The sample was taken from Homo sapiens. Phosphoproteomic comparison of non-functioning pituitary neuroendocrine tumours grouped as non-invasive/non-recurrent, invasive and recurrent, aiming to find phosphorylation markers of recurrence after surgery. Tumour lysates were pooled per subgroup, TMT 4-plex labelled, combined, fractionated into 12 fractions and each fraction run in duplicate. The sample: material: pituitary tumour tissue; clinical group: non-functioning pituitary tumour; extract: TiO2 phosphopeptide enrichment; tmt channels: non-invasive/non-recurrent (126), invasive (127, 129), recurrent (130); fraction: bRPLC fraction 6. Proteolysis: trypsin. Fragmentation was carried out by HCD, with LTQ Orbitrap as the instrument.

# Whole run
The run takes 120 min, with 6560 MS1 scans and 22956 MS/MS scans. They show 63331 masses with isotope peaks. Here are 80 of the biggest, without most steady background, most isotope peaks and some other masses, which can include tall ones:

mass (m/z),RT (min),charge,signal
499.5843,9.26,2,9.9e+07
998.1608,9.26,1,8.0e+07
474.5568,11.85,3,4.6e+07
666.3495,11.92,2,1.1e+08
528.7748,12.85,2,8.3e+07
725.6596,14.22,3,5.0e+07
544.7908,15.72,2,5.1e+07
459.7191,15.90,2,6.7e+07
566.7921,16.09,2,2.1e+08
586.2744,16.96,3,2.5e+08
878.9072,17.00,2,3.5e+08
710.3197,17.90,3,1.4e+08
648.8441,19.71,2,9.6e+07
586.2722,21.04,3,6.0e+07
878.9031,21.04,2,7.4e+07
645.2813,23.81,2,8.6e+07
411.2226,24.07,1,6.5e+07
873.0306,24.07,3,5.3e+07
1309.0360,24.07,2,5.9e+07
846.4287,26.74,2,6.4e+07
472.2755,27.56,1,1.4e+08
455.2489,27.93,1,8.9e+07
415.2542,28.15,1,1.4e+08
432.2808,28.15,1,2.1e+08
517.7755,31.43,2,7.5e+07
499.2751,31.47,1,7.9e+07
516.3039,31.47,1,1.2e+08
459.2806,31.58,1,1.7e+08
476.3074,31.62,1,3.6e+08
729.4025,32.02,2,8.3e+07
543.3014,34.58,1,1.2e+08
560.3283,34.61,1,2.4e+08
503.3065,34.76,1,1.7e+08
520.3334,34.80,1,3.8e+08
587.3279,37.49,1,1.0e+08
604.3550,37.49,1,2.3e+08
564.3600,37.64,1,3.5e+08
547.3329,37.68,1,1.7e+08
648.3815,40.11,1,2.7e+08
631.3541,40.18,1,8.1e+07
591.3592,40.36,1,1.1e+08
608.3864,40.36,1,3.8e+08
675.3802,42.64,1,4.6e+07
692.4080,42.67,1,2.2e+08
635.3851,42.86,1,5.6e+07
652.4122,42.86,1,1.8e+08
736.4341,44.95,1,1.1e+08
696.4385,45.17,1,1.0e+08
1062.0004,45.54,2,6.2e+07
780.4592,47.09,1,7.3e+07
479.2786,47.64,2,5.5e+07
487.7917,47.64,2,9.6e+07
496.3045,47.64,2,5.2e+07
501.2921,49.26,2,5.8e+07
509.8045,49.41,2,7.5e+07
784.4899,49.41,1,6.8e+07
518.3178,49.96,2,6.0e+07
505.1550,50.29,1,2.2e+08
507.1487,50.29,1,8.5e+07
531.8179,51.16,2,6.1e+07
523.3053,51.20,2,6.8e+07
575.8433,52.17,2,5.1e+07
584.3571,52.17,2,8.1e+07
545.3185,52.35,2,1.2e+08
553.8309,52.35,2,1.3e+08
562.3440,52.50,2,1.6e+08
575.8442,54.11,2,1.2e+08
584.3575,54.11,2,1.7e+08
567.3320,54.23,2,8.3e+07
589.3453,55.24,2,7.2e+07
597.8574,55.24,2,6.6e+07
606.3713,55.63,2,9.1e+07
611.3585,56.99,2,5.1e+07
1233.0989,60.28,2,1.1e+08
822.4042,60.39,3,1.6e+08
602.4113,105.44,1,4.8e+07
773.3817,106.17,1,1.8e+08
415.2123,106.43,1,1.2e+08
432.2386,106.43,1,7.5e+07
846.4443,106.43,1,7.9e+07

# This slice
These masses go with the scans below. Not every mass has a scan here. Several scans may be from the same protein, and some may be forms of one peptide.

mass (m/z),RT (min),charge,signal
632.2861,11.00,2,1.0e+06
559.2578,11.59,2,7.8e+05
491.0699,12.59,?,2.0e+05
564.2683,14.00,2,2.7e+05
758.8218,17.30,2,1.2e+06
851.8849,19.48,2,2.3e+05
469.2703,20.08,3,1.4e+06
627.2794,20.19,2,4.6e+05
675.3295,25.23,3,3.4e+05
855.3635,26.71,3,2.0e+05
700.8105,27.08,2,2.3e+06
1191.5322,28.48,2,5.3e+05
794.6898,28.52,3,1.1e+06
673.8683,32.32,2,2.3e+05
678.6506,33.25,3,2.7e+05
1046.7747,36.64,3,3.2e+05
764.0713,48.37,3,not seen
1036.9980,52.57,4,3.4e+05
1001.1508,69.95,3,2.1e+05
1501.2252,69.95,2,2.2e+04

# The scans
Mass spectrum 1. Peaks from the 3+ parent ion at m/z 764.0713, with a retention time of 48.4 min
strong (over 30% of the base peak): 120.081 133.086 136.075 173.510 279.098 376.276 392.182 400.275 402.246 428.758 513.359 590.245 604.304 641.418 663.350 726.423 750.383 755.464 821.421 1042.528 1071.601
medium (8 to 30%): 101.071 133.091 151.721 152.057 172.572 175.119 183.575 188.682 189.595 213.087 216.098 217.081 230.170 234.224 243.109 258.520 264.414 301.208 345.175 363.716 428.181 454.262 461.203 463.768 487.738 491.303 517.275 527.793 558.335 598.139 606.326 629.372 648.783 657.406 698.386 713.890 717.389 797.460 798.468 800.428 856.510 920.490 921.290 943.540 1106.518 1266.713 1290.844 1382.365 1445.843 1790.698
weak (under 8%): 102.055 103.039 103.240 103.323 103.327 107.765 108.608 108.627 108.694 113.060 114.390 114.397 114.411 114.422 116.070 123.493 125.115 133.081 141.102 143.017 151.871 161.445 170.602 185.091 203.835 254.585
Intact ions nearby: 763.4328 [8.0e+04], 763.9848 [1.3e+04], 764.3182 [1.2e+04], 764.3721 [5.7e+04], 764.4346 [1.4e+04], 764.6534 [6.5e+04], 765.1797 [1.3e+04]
Suggested sequence: [TMT6plex]-AVLQNTSQINQM[Oxidation]LSDLNR (confidence 99%)
Protein: DNA-binding protein RFX2 (RFX2, P48378) (or a close relative)
Peaks accounted for:
ion	m/z
Q immonium	101.071
y1	175.119
whole tag	230.170
b1	301.208
b2	400.275
y3	402.246
y8-H2O^2+	487.738
b3	513.359
y4	517.275
y5	604.304
b4	641.418
y6	717.389
b5	755.464
y7-CH4SO	800.428
b6	856.510
b7	943.540
y9-CH4SO	1042.528
b8	1071.601
y9	1106.518

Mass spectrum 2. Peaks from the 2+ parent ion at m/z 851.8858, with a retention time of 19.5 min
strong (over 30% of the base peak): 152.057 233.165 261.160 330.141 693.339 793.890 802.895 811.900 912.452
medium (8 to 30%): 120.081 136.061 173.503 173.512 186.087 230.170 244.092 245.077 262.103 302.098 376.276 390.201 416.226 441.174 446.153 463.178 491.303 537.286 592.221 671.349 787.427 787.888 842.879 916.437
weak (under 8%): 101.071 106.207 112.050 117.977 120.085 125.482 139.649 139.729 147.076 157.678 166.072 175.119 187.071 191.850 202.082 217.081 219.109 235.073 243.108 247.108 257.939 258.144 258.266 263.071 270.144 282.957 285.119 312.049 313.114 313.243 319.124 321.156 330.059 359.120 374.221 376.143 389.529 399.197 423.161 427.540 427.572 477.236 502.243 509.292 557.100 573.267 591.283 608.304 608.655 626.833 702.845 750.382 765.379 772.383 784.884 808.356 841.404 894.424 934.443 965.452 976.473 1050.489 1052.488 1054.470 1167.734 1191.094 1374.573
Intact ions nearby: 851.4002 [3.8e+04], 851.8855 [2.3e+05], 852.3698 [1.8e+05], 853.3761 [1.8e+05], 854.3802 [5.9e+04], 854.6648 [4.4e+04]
Suggested sequence: [TMT6plex]-SGYSS[Phospho]PGSPGTPGSR (confidence 75%) / [TMT6plex]-SGYS[Phospho]SPGSPGTPGSR (confidence 15%)
These differ only in where the modification sits.
Protein: Microtubule-associated protein tau (MAPT, P10636)
Peaks accounted for under the best match:
ion	m/z
y1	175.119
whole tag	230.170
b2	374.221
y4-NH3	399.197
y4	416.226
a3	509.292
b3	537.286
y7	671.349
b5-H3PO4	693.339
prec-H3PO4^2+	802.895
prec-H2O^2+	842.879
y10	912.452
b8-H3PO4	934.443

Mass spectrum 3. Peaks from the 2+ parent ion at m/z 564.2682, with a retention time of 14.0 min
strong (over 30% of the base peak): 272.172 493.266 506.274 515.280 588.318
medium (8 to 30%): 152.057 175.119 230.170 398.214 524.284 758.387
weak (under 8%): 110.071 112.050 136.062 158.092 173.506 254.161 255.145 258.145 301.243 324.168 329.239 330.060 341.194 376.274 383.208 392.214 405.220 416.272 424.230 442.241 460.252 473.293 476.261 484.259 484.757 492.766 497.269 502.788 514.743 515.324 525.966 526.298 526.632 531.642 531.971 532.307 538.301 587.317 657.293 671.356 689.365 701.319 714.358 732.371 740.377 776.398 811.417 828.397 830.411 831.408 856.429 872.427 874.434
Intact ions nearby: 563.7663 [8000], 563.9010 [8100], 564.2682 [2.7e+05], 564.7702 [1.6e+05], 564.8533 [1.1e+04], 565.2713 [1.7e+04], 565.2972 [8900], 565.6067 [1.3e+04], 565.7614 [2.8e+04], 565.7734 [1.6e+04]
Suggested sequence: [TMT6plex]-VSGDTS[Phospho]PR (confidence 99%)
Protein: Microtubule-associated protein tau (MAPT, P10636)
Peaks accounted for:
ion	m/z
y1-NH3	158.092
y1	175.119
whole tag	230.170
y2-H2O	254.161
y2-NH3	255.145
y2	272.172
a1	301.243
b1	329.239
y3-H3PO4	341.194
b2	416.272
y4-H3PO4	442.241
b3	473.293
prec-H3PO4^2+	515.280
b4	588.318
b5-H2O	671.356
b5	689.365
y7-H3PO4	701.319
b6-H3PO4	758.387

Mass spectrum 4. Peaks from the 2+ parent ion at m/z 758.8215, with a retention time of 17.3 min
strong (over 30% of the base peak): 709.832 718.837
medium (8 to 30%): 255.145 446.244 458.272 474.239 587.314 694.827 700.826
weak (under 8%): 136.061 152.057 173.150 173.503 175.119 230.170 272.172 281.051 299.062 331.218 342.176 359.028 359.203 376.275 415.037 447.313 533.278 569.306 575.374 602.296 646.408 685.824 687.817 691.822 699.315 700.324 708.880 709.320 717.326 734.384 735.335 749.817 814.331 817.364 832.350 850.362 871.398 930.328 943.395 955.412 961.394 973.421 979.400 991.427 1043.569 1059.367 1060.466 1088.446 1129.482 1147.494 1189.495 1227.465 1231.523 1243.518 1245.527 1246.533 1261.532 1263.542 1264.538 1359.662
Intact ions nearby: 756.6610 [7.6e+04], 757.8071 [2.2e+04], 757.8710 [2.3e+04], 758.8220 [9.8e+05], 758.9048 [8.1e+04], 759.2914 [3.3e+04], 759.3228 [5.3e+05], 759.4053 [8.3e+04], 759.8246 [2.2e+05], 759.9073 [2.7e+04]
Suggested sequence: [TMT6plex]-TDSS[Phospho]DDEVSPR (confidence 98%)
Protein: S-adenosylhomocysteine hydrolase-like protein 1 (AHCYL1, O43865)
Peaks accounted for:
ion	m/z
y1	175.119
whole tag	230.170
y2-NH3	255.145
y2	272.172
b1	331.218
y3-NH3	342.176
y3	359.203
b2	446.244
y4	458.272
b3	533.278
y5-H2O	569.306
y5	587.314
b4-H3PO4	602.296
prec-H3PO4^2+	709.832
b5-H3PO4	717.326
prec-H2O^2+	749.817
y7	817.364
b6-H3PO4	832.350
b6	930.328
b7-H3PO4	961.394
y9-H3PO4	973.421
b7	1059.367
b8-H3PO4	1060.466
y10-H3PO4	1088.446
b9-H3PO4	1147.494
b9-H2O	1227.465

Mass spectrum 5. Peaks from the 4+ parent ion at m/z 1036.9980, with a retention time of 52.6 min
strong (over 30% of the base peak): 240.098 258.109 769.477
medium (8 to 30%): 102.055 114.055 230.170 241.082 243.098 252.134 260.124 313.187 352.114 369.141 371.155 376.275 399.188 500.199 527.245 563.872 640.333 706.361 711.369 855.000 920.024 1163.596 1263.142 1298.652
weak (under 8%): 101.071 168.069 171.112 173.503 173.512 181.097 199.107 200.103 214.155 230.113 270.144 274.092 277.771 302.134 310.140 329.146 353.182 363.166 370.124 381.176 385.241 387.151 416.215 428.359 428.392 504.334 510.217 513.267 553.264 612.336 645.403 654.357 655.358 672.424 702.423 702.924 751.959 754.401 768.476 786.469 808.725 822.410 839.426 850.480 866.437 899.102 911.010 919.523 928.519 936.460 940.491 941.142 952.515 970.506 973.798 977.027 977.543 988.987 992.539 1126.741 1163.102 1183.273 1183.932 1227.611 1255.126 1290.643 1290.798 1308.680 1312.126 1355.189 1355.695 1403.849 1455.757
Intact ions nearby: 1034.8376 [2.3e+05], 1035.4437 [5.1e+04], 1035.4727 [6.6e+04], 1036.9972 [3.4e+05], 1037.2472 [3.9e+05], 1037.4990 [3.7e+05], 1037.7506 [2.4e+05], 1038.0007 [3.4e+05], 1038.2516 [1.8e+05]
Suggested sequence: [Acetyl]-AEQEPTAEQLAQIAAENEEDEHS[Phospho]VNYK[TMT6plex]PPAQK[TMT6plex] (confidence 99%)
Protein: Rho GDP-dissociation inhibitor 1 (ARHGDIA, P52565)
Peaks accounted for:
ion	m/z
Q immonium	101.071
E immonium	102.055
b1	114.055
whole tag	230.170
b2	243.098
PTA-H2O internal	252.134
PTA internal	270.144
TAE internal	302.134
QLA internal	313.187
AEQ internal	329.146
EQE-H2O internal	369.141
b3	371.155
y1	376.275
y5^2+	385.241
EQE internal	387.151
EPTA internal	399.188
b4	500.199
y2	504.334
PTAEQ internal	527.245
y6^2+	563.872
PTAEQL internal	640.333
y7^2+	645.403
y4	672.424
y8^2+	702.423
y8^2+ M+1	702.924
y9^2+	751.959
y5	769.477
y10-H3PO4^2+	786.469
y11-H3PO4^2+	855.000
y12-H3PO4^2+	919.523
y12-H3PO4^2+ M+1	920.024
y20^3+	936.460
y13-H3PO4^2+	977.027
y6	1126.741
y16-H3PO4^2+	1163.102
y16-H3PO4^2+ M+1	1163.596
y17-H3PO4^2+	1227.611
y18-H3PO4^2+	1263.142
y19-H3PO4^2+	1298.652
y18^2+	1312.126
y20-H3PO4^2+	1355.189
y20-H3PO4^2+ M+1	1355.695
y8	1403.849

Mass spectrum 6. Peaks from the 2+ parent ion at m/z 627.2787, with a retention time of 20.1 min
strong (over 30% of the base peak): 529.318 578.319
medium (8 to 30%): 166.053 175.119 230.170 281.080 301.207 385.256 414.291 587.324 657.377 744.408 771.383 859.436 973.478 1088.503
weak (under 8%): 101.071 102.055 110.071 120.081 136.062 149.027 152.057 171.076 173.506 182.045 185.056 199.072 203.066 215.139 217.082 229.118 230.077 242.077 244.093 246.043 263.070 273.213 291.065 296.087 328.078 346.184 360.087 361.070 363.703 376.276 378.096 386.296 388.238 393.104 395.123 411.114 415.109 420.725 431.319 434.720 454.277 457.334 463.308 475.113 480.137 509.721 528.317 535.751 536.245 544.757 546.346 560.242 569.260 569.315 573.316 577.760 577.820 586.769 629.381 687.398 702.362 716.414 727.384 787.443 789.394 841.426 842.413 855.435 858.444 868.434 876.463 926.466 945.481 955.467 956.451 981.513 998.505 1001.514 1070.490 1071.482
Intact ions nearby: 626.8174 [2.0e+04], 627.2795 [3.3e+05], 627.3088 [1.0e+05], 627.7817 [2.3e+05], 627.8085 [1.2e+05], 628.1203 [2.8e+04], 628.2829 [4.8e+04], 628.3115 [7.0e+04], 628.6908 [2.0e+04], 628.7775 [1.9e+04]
Suggested sequence: [TMT6plex]-ALDQSDNDM[Oxidation] (confidence 99%)
Protein: Cytokine-like nuclear factor N-PAC (GLYR1, Q49A26)
Peaks accounted for:
ion	m/z
Q immonium	101.071
y1-CH4SO	102.055
y1	166.053
SD-H2O internal	185.056
SD internal	203.066
y2-CH4SO	217.082
LD internal	229.118
DN internal	230.077
whole tag	230.170
DQ internal	244.093
y2-H2O	263.070
a1	273.213
y2	281.080
b1	301.207
y3-NH3	378.096
a2	386.296
y3	395.123
b2	414.291
b3	529.318
a4	629.381
b4	657.377
a5	716.414
b5-NH3	727.384
b5	744.408
b6-H2O	841.426
b6-NH3	842.413
b6	859.436
a7	945.481
b7-H2O	955.467
b7-NH3	956.451
b7	973.478
b8-H2O	1070.490
b8-NH3	1071.482
b8	1088.503

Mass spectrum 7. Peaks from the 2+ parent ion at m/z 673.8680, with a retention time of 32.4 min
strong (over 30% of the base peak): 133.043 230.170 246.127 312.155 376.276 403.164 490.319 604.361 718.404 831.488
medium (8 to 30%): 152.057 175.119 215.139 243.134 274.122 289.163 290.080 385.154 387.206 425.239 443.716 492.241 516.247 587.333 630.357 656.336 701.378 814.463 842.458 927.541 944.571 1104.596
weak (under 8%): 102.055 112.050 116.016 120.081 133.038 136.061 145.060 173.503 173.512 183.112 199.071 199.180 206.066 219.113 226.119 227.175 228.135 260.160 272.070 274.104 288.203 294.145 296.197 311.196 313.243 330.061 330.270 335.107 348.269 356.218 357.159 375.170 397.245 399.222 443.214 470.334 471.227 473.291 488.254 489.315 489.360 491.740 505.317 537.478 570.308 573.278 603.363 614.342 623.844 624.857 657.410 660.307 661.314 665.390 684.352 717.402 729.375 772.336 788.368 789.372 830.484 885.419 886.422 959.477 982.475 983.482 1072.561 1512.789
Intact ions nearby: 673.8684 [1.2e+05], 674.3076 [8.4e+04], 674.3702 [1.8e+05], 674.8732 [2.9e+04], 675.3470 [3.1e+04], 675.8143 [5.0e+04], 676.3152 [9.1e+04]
Suggested sequence: LEC[Carbamidomethyl]LLNNNK[TMT6plex] (confidence 99%)
Protein: DDB1- and CUL4-associated factor 7 (DCAF7, P61962)
Peaks accounted for:
ion	m/z
E immonium	102.055
C(cam) immonium	133.043
LL-CO internal	199.180
a2	215.139
LL internal	227.175
LN internal	228.135
whole tag	230.170
b2	243.134
C[Carbamidomethyl]L-CO internal	246.127
EC[Carbamidomethyl]-H2O internal	272.070
C[Carbamidomethyl]L internal	274.122
EC[Carbamidomethyl] internal	290.080
a3	375.170
y1	376.276
b3-H2O	385.154
C[Carbamidomethyl]LL internal	387.206
b3	403.164
y2-NH3	473.291
a4	488.254
y2	490.319
b4	516.247
y3-NH3	587.333
y3	604.361
y4-NH3	701.378
y4	718.404
y5-NH3	814.463
y5	831.488
y6-NH3	927.541
y6	944.571
y7	1104.596

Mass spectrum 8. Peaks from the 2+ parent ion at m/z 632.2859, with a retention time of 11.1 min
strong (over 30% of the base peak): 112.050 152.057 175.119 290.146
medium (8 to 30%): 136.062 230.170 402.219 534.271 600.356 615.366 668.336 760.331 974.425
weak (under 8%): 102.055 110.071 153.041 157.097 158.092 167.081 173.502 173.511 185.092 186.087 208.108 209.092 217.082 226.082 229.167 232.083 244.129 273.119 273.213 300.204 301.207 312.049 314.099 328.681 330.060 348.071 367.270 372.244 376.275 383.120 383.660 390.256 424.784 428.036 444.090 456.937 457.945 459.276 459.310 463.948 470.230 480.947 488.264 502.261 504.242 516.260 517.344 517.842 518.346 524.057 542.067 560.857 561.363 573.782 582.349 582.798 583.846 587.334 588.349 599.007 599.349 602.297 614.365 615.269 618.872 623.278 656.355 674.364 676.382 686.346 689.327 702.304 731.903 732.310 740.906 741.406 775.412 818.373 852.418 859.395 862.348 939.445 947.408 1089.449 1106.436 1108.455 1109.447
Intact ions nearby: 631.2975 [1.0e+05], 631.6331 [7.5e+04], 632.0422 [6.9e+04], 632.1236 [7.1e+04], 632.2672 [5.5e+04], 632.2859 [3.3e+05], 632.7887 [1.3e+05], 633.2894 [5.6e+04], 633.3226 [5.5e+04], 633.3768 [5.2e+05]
Suggested sequence: [TMT6plex]-GDNN[Deamidated]EVDDR (confidence 95%)
Protein: Signal peptidase complex catalytic subunit SEC11C (SEC11C, Q9BY50)
Peaks accounted for:
ion	m/z
E immonium	102.055
y1-NH3	158.092
y1	175.119
whole tag	230.170
y2-NH3	273.119
y2	290.146
b2	402.219
a3	488.264
y4	504.242
b3	516.260
y5-H2O	615.269
prec-H2O^2+	623.278
b5	760.331
b6	859.395
y7	862.348
b7	974.425
b8	1089.449

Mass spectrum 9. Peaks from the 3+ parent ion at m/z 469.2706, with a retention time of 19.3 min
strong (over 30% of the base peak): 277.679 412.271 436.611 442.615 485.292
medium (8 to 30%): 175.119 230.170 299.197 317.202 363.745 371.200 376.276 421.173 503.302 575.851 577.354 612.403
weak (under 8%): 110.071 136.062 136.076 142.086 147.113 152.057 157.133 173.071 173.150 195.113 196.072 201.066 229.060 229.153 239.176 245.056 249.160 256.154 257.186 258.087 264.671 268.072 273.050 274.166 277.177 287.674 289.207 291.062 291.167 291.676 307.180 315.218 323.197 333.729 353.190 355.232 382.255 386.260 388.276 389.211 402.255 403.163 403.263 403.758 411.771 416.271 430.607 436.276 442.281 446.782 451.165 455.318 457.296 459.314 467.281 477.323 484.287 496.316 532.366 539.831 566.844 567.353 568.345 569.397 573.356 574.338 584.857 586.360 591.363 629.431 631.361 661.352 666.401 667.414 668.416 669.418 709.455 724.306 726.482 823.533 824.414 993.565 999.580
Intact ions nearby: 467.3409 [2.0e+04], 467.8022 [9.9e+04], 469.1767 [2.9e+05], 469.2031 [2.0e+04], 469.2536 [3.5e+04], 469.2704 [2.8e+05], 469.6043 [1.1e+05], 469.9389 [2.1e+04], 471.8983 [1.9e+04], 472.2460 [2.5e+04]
Suggested sequence: [TMT6plex]-SVS[Phospho]PPPK[TMT6plex]R (confidence 99%)
Protein: Serine/arginine-rich splicing factor 6 (SRSF6, Q13247)
Peaks accounted for:
ion	m/z
y1	175.119
PP internal	195.113
whole tag	230.170
a1	289.207
y3^2+	315.218
b1	317.202
y4-NH3^2+	355.232
y4^2+	363.745
a2	388.276
y5-NH3^2+	403.758
y5^2+	412.271
b2	416.271
prec-H3PO4^3+	436.611
y6-H3PO4^2+	446.782
PK[TMT6plex] internal	455.318
b3-H3PO4	485.292
y7-H3PO4^2+	496.316
b7-H3PO4^2+	567.353
y3-NH3	612.403
y3	629.431
y4-NH3	709.455
y4	726.482
y5	823.533

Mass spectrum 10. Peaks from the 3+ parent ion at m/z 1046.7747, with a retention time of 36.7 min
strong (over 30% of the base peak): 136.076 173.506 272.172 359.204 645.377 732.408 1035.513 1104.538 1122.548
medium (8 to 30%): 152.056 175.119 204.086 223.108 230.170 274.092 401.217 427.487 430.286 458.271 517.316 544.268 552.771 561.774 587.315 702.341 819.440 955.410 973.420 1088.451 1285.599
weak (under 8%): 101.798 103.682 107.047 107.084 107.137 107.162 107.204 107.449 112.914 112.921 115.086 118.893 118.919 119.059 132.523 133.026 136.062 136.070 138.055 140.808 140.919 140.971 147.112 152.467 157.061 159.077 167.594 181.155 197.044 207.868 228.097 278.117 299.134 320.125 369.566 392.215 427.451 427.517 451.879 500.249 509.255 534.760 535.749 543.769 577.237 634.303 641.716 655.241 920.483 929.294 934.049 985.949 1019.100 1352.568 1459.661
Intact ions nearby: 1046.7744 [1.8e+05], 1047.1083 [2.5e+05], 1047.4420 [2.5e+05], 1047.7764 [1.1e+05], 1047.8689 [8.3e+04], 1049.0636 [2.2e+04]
Against scan 4, the neutral mass is about 1621.67 Da heavier. The peaks in common include scan 4's y1, y2, y3, y4 and y5.
Suggested sequence: [TMT6plex]-SISQSSTDSYSSAASYTDSS[Phospho]DDEVSPR (confidence 50%) / [TMT6plex]-SISQSSTDSYSSAASYTDS[Phospho]SDDEVSPR (confidence 45%)
These differ only in where the modification sits.
Protein: S-adenosylhomocysteine hydrolase-like protein 1 (AHCYL1, O43865)
Peaks accounted for under the best match:
ion	m/z
Y immonium	136.076
SA internal	159.077
y1	175.119
whole tag	230.170
y2	272.172
y3	359.204
b2	430.286
y4	458.271
b3	517.316
y5	587.315
b4	645.377
y6	702.341
b5	732.408
b6	819.440
b7	920.483
y9-H3PO4	973.420
b8	1035.513
y10-H3PO4	1088.451
b9-H2O	1104.538
b9	1122.548
b10	1285.599
y12-H3PO4	1352.568
b12	1459.661

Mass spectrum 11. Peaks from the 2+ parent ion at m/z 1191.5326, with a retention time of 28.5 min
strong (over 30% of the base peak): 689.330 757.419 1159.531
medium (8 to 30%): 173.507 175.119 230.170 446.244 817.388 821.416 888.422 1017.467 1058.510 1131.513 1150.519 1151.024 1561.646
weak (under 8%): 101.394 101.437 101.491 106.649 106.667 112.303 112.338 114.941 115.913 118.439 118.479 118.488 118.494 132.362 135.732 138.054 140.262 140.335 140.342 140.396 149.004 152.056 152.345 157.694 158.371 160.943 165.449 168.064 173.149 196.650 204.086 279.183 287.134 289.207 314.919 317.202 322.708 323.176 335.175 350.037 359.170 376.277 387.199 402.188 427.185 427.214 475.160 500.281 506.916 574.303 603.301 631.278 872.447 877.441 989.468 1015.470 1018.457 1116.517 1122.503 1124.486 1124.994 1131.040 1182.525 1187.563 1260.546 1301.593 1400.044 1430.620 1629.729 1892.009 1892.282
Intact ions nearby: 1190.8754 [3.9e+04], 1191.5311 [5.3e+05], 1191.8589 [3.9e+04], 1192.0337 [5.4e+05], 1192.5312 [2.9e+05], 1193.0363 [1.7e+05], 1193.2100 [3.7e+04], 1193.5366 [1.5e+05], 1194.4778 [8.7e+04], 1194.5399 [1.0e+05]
Suggested sequence: [TMT6plex]-SEQDQAENEGEDSAVLM[Oxidation]ER (confidence 99%)
Protein: Eukaryotic translation initiation factor 3 subunit C-like protein (EIF3CL, B5ME19) (or a close relative)
Peaks accounted for:
ion	m/z
y1	175.119
whole tag	230.170
y2-NH3	287.134
a1	289.207
b1	317.202
y3-CH4SO	387.199
b2	446.244
y4-CH4SO	500.281
b3	574.303
b4	689.330
y7-CH4SO	757.419
b5	817.388
y7	821.416
y8-CH4SO	872.447
b6	888.422
a7	989.468
b7	1017.467
y10-CH4SO	1058.510
y10	1122.503
b8	1131.513
prec-CH4SO^2+	1159.531
prec-H2O^2+	1182.525
b9	1260.546
y12-CH4SO	1301.593
b12	1561.646
y15-CH4SO	1629.729

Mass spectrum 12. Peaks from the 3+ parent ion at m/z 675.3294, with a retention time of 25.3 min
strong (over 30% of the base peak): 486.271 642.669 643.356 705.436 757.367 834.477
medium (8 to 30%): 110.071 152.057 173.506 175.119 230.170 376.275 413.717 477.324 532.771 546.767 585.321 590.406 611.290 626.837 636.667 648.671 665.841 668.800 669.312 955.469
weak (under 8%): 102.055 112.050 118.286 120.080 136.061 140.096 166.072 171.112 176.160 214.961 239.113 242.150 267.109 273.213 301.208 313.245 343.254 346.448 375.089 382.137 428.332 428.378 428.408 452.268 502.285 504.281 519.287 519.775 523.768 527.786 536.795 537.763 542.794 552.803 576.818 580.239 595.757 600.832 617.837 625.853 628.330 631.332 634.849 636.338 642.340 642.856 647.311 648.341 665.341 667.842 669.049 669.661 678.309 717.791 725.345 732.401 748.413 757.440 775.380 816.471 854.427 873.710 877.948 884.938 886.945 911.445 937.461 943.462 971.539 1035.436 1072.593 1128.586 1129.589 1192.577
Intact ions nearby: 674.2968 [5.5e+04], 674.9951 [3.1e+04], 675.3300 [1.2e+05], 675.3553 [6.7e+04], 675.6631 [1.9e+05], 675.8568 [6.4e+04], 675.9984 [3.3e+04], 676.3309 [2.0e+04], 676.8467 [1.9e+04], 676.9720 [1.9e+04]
Suggested sequence: [TMT6plex]-ASNGDT[Phospho]PTHEDLTK[TMT6plex] (confidence 99%)
Protein: Protein 4.1 (EPB41, P11171)
Peaks accounted for:
ion	m/z
E immonium	102.055
H immonium	110.071
whole tag	230.170
TH internal	239.113
HE internal	267.109
a1	273.213
b1	301.208
y1	376.275
HED internal	382.137
y2	477.324
y6^2+	486.271
b3	502.285
y7-H2O^2+	527.786
y7^2+	536.795
b9-H3PO4^2+	546.767
PTHED internal	580.239
y8^2+	585.321
y3	590.406
b9^2+	595.757
b10-H3PO4^2+	611.290
y9-H3PO4^2+	626.837
prec-H3PO4^3+	642.669
b11-H3PO4^2+	668.800
prec-NH3^3+	669.661
y4	705.436
b11^2+	717.791
b12-H3PO4^2+	725.345
b6-H3PO4	757.367
y5-H2O	816.471
y5	834.477
b7-H3PO4	854.427
b8-H3PO4	955.469
y6	971.539
b8-H2O	1035.436
y7	1072.593

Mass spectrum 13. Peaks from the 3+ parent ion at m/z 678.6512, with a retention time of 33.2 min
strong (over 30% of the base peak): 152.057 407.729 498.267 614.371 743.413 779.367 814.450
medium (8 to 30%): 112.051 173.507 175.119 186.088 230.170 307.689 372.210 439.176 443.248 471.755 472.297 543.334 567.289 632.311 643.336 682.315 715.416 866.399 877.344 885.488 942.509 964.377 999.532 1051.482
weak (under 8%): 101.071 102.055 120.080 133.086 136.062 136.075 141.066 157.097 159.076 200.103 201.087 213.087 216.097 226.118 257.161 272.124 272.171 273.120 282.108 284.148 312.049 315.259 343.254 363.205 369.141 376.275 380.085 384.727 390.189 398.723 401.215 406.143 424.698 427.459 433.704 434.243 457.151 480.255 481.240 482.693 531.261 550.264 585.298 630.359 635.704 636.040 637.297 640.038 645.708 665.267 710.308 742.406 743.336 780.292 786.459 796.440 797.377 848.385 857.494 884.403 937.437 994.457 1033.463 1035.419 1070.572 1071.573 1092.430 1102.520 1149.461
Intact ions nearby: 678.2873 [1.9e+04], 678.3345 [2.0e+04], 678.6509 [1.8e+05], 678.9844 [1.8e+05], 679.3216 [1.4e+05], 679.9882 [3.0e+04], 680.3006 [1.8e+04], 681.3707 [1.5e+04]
Suggested sequence: [TMT6plex]-LEAAEAAGGASPDS[Phospho]PPER (confidence 99%)
Protein: Voltage-dependent calcium channel beta subunit-associated regulatory protein (CBARP, Q8N350)
Peaks accounted for:
ion	m/z
E immonium	102.055
AS-H2O internal	141.066
AS internal	159.076
y1	175.119
AGG internal	186.088
AAG internal	200.103
EA internal	201.087
PD internal	213.087
GAS internal	216.097
whole tag	230.170
EAA internal	272.124
GGAS internal	273.120
y5-H3PO4^2+	284.148
a1	315.259
b1	343.254
PDS[Phospho] internal	380.085
y7-H3PO4^2+	390.189
y3	401.215
y8-H3PO4^2+	433.704
y7^2+	439.176
b2	472.297
y4-H2O	480.255
y4-NH3	481.240
y8^2+	482.693
y4	498.267
b3	543.334
y5-H3PO4	567.289
b4	614.371
y5	665.267
y6-H3PO4	682.315
a5	715.416
b5	743.413
y7-H3PO4	779.367
y6	780.292
a6	786.459
b6-H2O	796.440
b6	814.450
a7	857.494
y8-H3PO4	866.399
y7	877.344
b7	885.488
y9-H3PO4	937.437
b8	942.509
y8	964.377
y10-H3PO4	994.457
b9	999.532
y9	1035.419
y11-H3PO4	1051.482
b10	1070.572
b10 M+1	1071.573
y10	1092.430
y11	1149.461

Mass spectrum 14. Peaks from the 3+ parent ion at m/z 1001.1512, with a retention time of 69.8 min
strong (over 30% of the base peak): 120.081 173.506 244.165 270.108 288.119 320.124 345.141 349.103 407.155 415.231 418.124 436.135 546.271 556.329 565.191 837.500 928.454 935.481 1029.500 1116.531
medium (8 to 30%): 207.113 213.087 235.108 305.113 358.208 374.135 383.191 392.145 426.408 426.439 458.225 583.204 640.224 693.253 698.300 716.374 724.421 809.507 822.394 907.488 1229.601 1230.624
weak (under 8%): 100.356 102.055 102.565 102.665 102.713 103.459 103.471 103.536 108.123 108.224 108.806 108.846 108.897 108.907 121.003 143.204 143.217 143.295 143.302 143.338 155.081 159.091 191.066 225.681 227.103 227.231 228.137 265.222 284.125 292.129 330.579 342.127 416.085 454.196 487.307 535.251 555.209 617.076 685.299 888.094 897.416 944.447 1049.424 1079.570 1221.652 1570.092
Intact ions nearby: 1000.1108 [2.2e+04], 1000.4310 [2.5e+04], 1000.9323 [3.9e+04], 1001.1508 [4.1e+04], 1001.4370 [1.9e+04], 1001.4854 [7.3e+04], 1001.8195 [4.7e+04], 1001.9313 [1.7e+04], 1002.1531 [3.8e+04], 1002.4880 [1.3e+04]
Suggested sequence: [TMT6plex]-GTVS[Phospho]PALPTGESPEWVQEQGALLGPDG (confidence 90%)
Protein: Zinc finger protein 358 (ZNF358, Q9NW07)
Peaks accounted for:
ion	m/z
E immonium	102.055
W immonium	159.091
y2	191.066
y3-H2O	270.108
y3	288.119
y4	345.141
LGPD internal	383.191
y5	458.225
b3	487.307
b4-H3PO4	556.329
b6-H3PO4	724.421
b6	822.394
b7-H3PO4	837.500
a7	907.488
b7	935.481

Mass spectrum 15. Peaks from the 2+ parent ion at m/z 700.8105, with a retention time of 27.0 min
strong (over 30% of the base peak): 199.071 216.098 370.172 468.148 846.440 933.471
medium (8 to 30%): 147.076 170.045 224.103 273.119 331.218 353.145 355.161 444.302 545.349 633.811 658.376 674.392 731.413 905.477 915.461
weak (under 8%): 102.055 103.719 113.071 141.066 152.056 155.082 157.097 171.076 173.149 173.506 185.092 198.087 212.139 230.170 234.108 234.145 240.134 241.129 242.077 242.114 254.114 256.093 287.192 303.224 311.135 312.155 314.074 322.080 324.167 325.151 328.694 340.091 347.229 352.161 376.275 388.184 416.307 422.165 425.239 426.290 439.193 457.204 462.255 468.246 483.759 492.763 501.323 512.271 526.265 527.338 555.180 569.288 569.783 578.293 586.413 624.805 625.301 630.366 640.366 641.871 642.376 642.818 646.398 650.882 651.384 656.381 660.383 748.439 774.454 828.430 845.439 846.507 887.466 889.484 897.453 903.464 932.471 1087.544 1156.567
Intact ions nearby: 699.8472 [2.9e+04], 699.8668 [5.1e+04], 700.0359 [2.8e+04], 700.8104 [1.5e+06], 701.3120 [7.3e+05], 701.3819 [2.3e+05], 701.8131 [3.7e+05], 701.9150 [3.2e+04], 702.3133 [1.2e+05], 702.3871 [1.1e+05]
Suggested sequence: [TMT6plex]-TLTEGDSPGS[Phospho]Q (confidence 99%)
Protein: Transmembrane ascorbate-dependent reductase CYB561 (CYB561, P49447)
Peaks accounted for:
ion	m/z
E immonium	102.055
y1	147.076
PG internal	155.082
SP-CO internal	157.097
SP internal	185.092
y2-H3PO4	216.098
SPG-H2O internal	224.103
whole tag	230.170
SPG internal	242.114
y3-H3PO4	273.119
a1	303.224
y2	314.074
PGS[Phospho] internal	322.080
b1	331.218
y4-H3PO4	370.172
a2	416.307
b2-H2O	426.290
b2	444.302
y5-H3PO4	457.204
y4	468.148
b3-H2O	527.338
b3	545.349
y5	555.180
a4	646.398
b4-H2O	656.381
b4	674.392
b5	731.413
b6-H2O	828.430
b6	846.440
a7	905.477
b7-H2O	915.461
b7	933.471
b9	1087.544
b10-H3PO4	1156.567

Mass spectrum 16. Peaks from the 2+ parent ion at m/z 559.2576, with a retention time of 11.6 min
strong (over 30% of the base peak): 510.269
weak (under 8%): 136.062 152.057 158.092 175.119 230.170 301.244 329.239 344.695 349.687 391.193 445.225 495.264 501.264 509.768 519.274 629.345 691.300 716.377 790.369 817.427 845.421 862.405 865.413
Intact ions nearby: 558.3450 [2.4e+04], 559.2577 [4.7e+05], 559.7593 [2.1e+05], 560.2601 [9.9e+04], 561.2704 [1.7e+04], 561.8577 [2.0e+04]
Suggested sequence: [TMT6plex]-VSSGS[Phospho]SER (confidence 35%) / [TMT6plex]-VS[Phospho]SGSSER (confidence 30%) / [TMT6plex]-VSS[Phospho]GSSER (confidence 25%)
These differ only in where the modification sits.
Protein: Cytokine-like nuclear factor N-PAC (GLYR1, Q49A26)
Peaks accounted for under the best match:
ion	m/z
y1-NH3	158.092
y1	175.119
whole tag	230.170
a1	301.244
b1	329.239
y3	391.193
prec-H3PO4^2+	510.269
b5-H3PO4	629.345
y7-H3PO4	691.300
b6-H3PO4	716.377
b7-H3PO4	845.421

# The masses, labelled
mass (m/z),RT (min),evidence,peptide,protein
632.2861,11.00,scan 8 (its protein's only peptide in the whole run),[TMT6plex]-GDNN[Deamidated]EVDDR,SEC11C (rests on one peptide)
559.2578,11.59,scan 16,[TMT6plex]-VSSGS[Phospho]SER (site uncertain),GLYR1
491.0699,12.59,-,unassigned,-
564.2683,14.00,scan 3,[TMT6plex]-VSGDTS[Phospho]PR,MAPT
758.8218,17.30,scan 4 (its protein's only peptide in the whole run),[TMT6plex]-TDSS[Phospho]DDEVSPR,AHCYL1 (rests on one peptide)
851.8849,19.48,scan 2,[TMT6plex]-SGYSS[Phospho]PGSPGTPGSR (site uncertain),MAPT
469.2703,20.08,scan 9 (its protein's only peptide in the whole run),[TMT6plex]-SVS[Phospho]PPPK[TMT6plex]R,SRSF6 (rests on one peptide)
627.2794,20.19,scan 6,[TMT6plex]-ALDQSDNDM[Oxidation],GLYR1
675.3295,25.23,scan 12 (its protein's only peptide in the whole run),[TMT6plex]-ASNGDT[Phospho]PTHEDLTK[TMT6plex],EPB41 (rests on one peptide)
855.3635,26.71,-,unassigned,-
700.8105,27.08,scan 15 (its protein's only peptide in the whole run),[TMT6plex]-TLTEGDSPGS[Phospho]Q,CYB561 (rests on one peptide)
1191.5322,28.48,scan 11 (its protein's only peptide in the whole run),[TMT6plex]-SEQDQAENEGEDSAVLM[Oxidation]ER,EIF3CL (or a close relative) (rests on one peptide)
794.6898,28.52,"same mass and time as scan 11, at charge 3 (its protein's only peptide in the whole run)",[TMT6plex]-SEQDQAENEGEDSAVLM[Oxidation]ER,EIF3CL (or a close relative) (rests on one peptide)
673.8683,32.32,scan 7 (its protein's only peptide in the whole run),LEC[Carbamidomethyl]LLNNNK[TMT6plex],DCAF7 (rests on one peptide)
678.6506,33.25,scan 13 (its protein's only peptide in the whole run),[TMT6plex]-LEAAEAAGGASPDS[Phospho]PPER,CBARP (rests on one peptide)
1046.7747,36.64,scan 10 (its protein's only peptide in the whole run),[TMT6plex]-SISQSSTDSYSSAASYTDSS[Phospho]DDEVSPR (site uncertain),AHCYL1 (rests on one peptide)
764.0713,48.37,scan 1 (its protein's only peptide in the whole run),[TMT6plex]-AVLQNTSQINQM[Oxidation]LSDLNR,RFX2 (or a close relative) (rests on one peptide)
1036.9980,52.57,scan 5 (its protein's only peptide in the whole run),[Acetyl]-AEQEPTAEQLAQIAAENEEDEHS[Phospho]VNYK[TMT6plex]PPAQK[TMT6plex],ARHGDIA (rests on one peptide)
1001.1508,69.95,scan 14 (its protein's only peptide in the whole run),[TMT6plex]-GTVS[Phospho]PALPTGESPEWVQEQGALLGPDG,ZNF358 (rests on one peptide)
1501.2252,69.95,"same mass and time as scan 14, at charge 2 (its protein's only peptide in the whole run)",[TMT6plex]-GTVS[Phospho]PALPTGESPEWVQEQGALLGPDG,ZNF358 (rests on one peptide)

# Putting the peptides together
- Scans 2 and 3: 2 peptides of Microtubule-associated protein tau (MAPT, P10636). These scans cover residues 512-526 and 716-723 of its 758 residues.
- Scans 4 and 10: 2 peptides of S-adenosylhomocysteine hydrolase-like protein 1 (AHCYL1, O43865). These scans cover residues 66-92 of its 530 residues.
- Scans 6 and 16: 2 peptides of Cytokine-like nuclear factor N-PAC (GLYR1, Q49A26). These scans cover residues 147-154 and 536-544 of its 553 residues.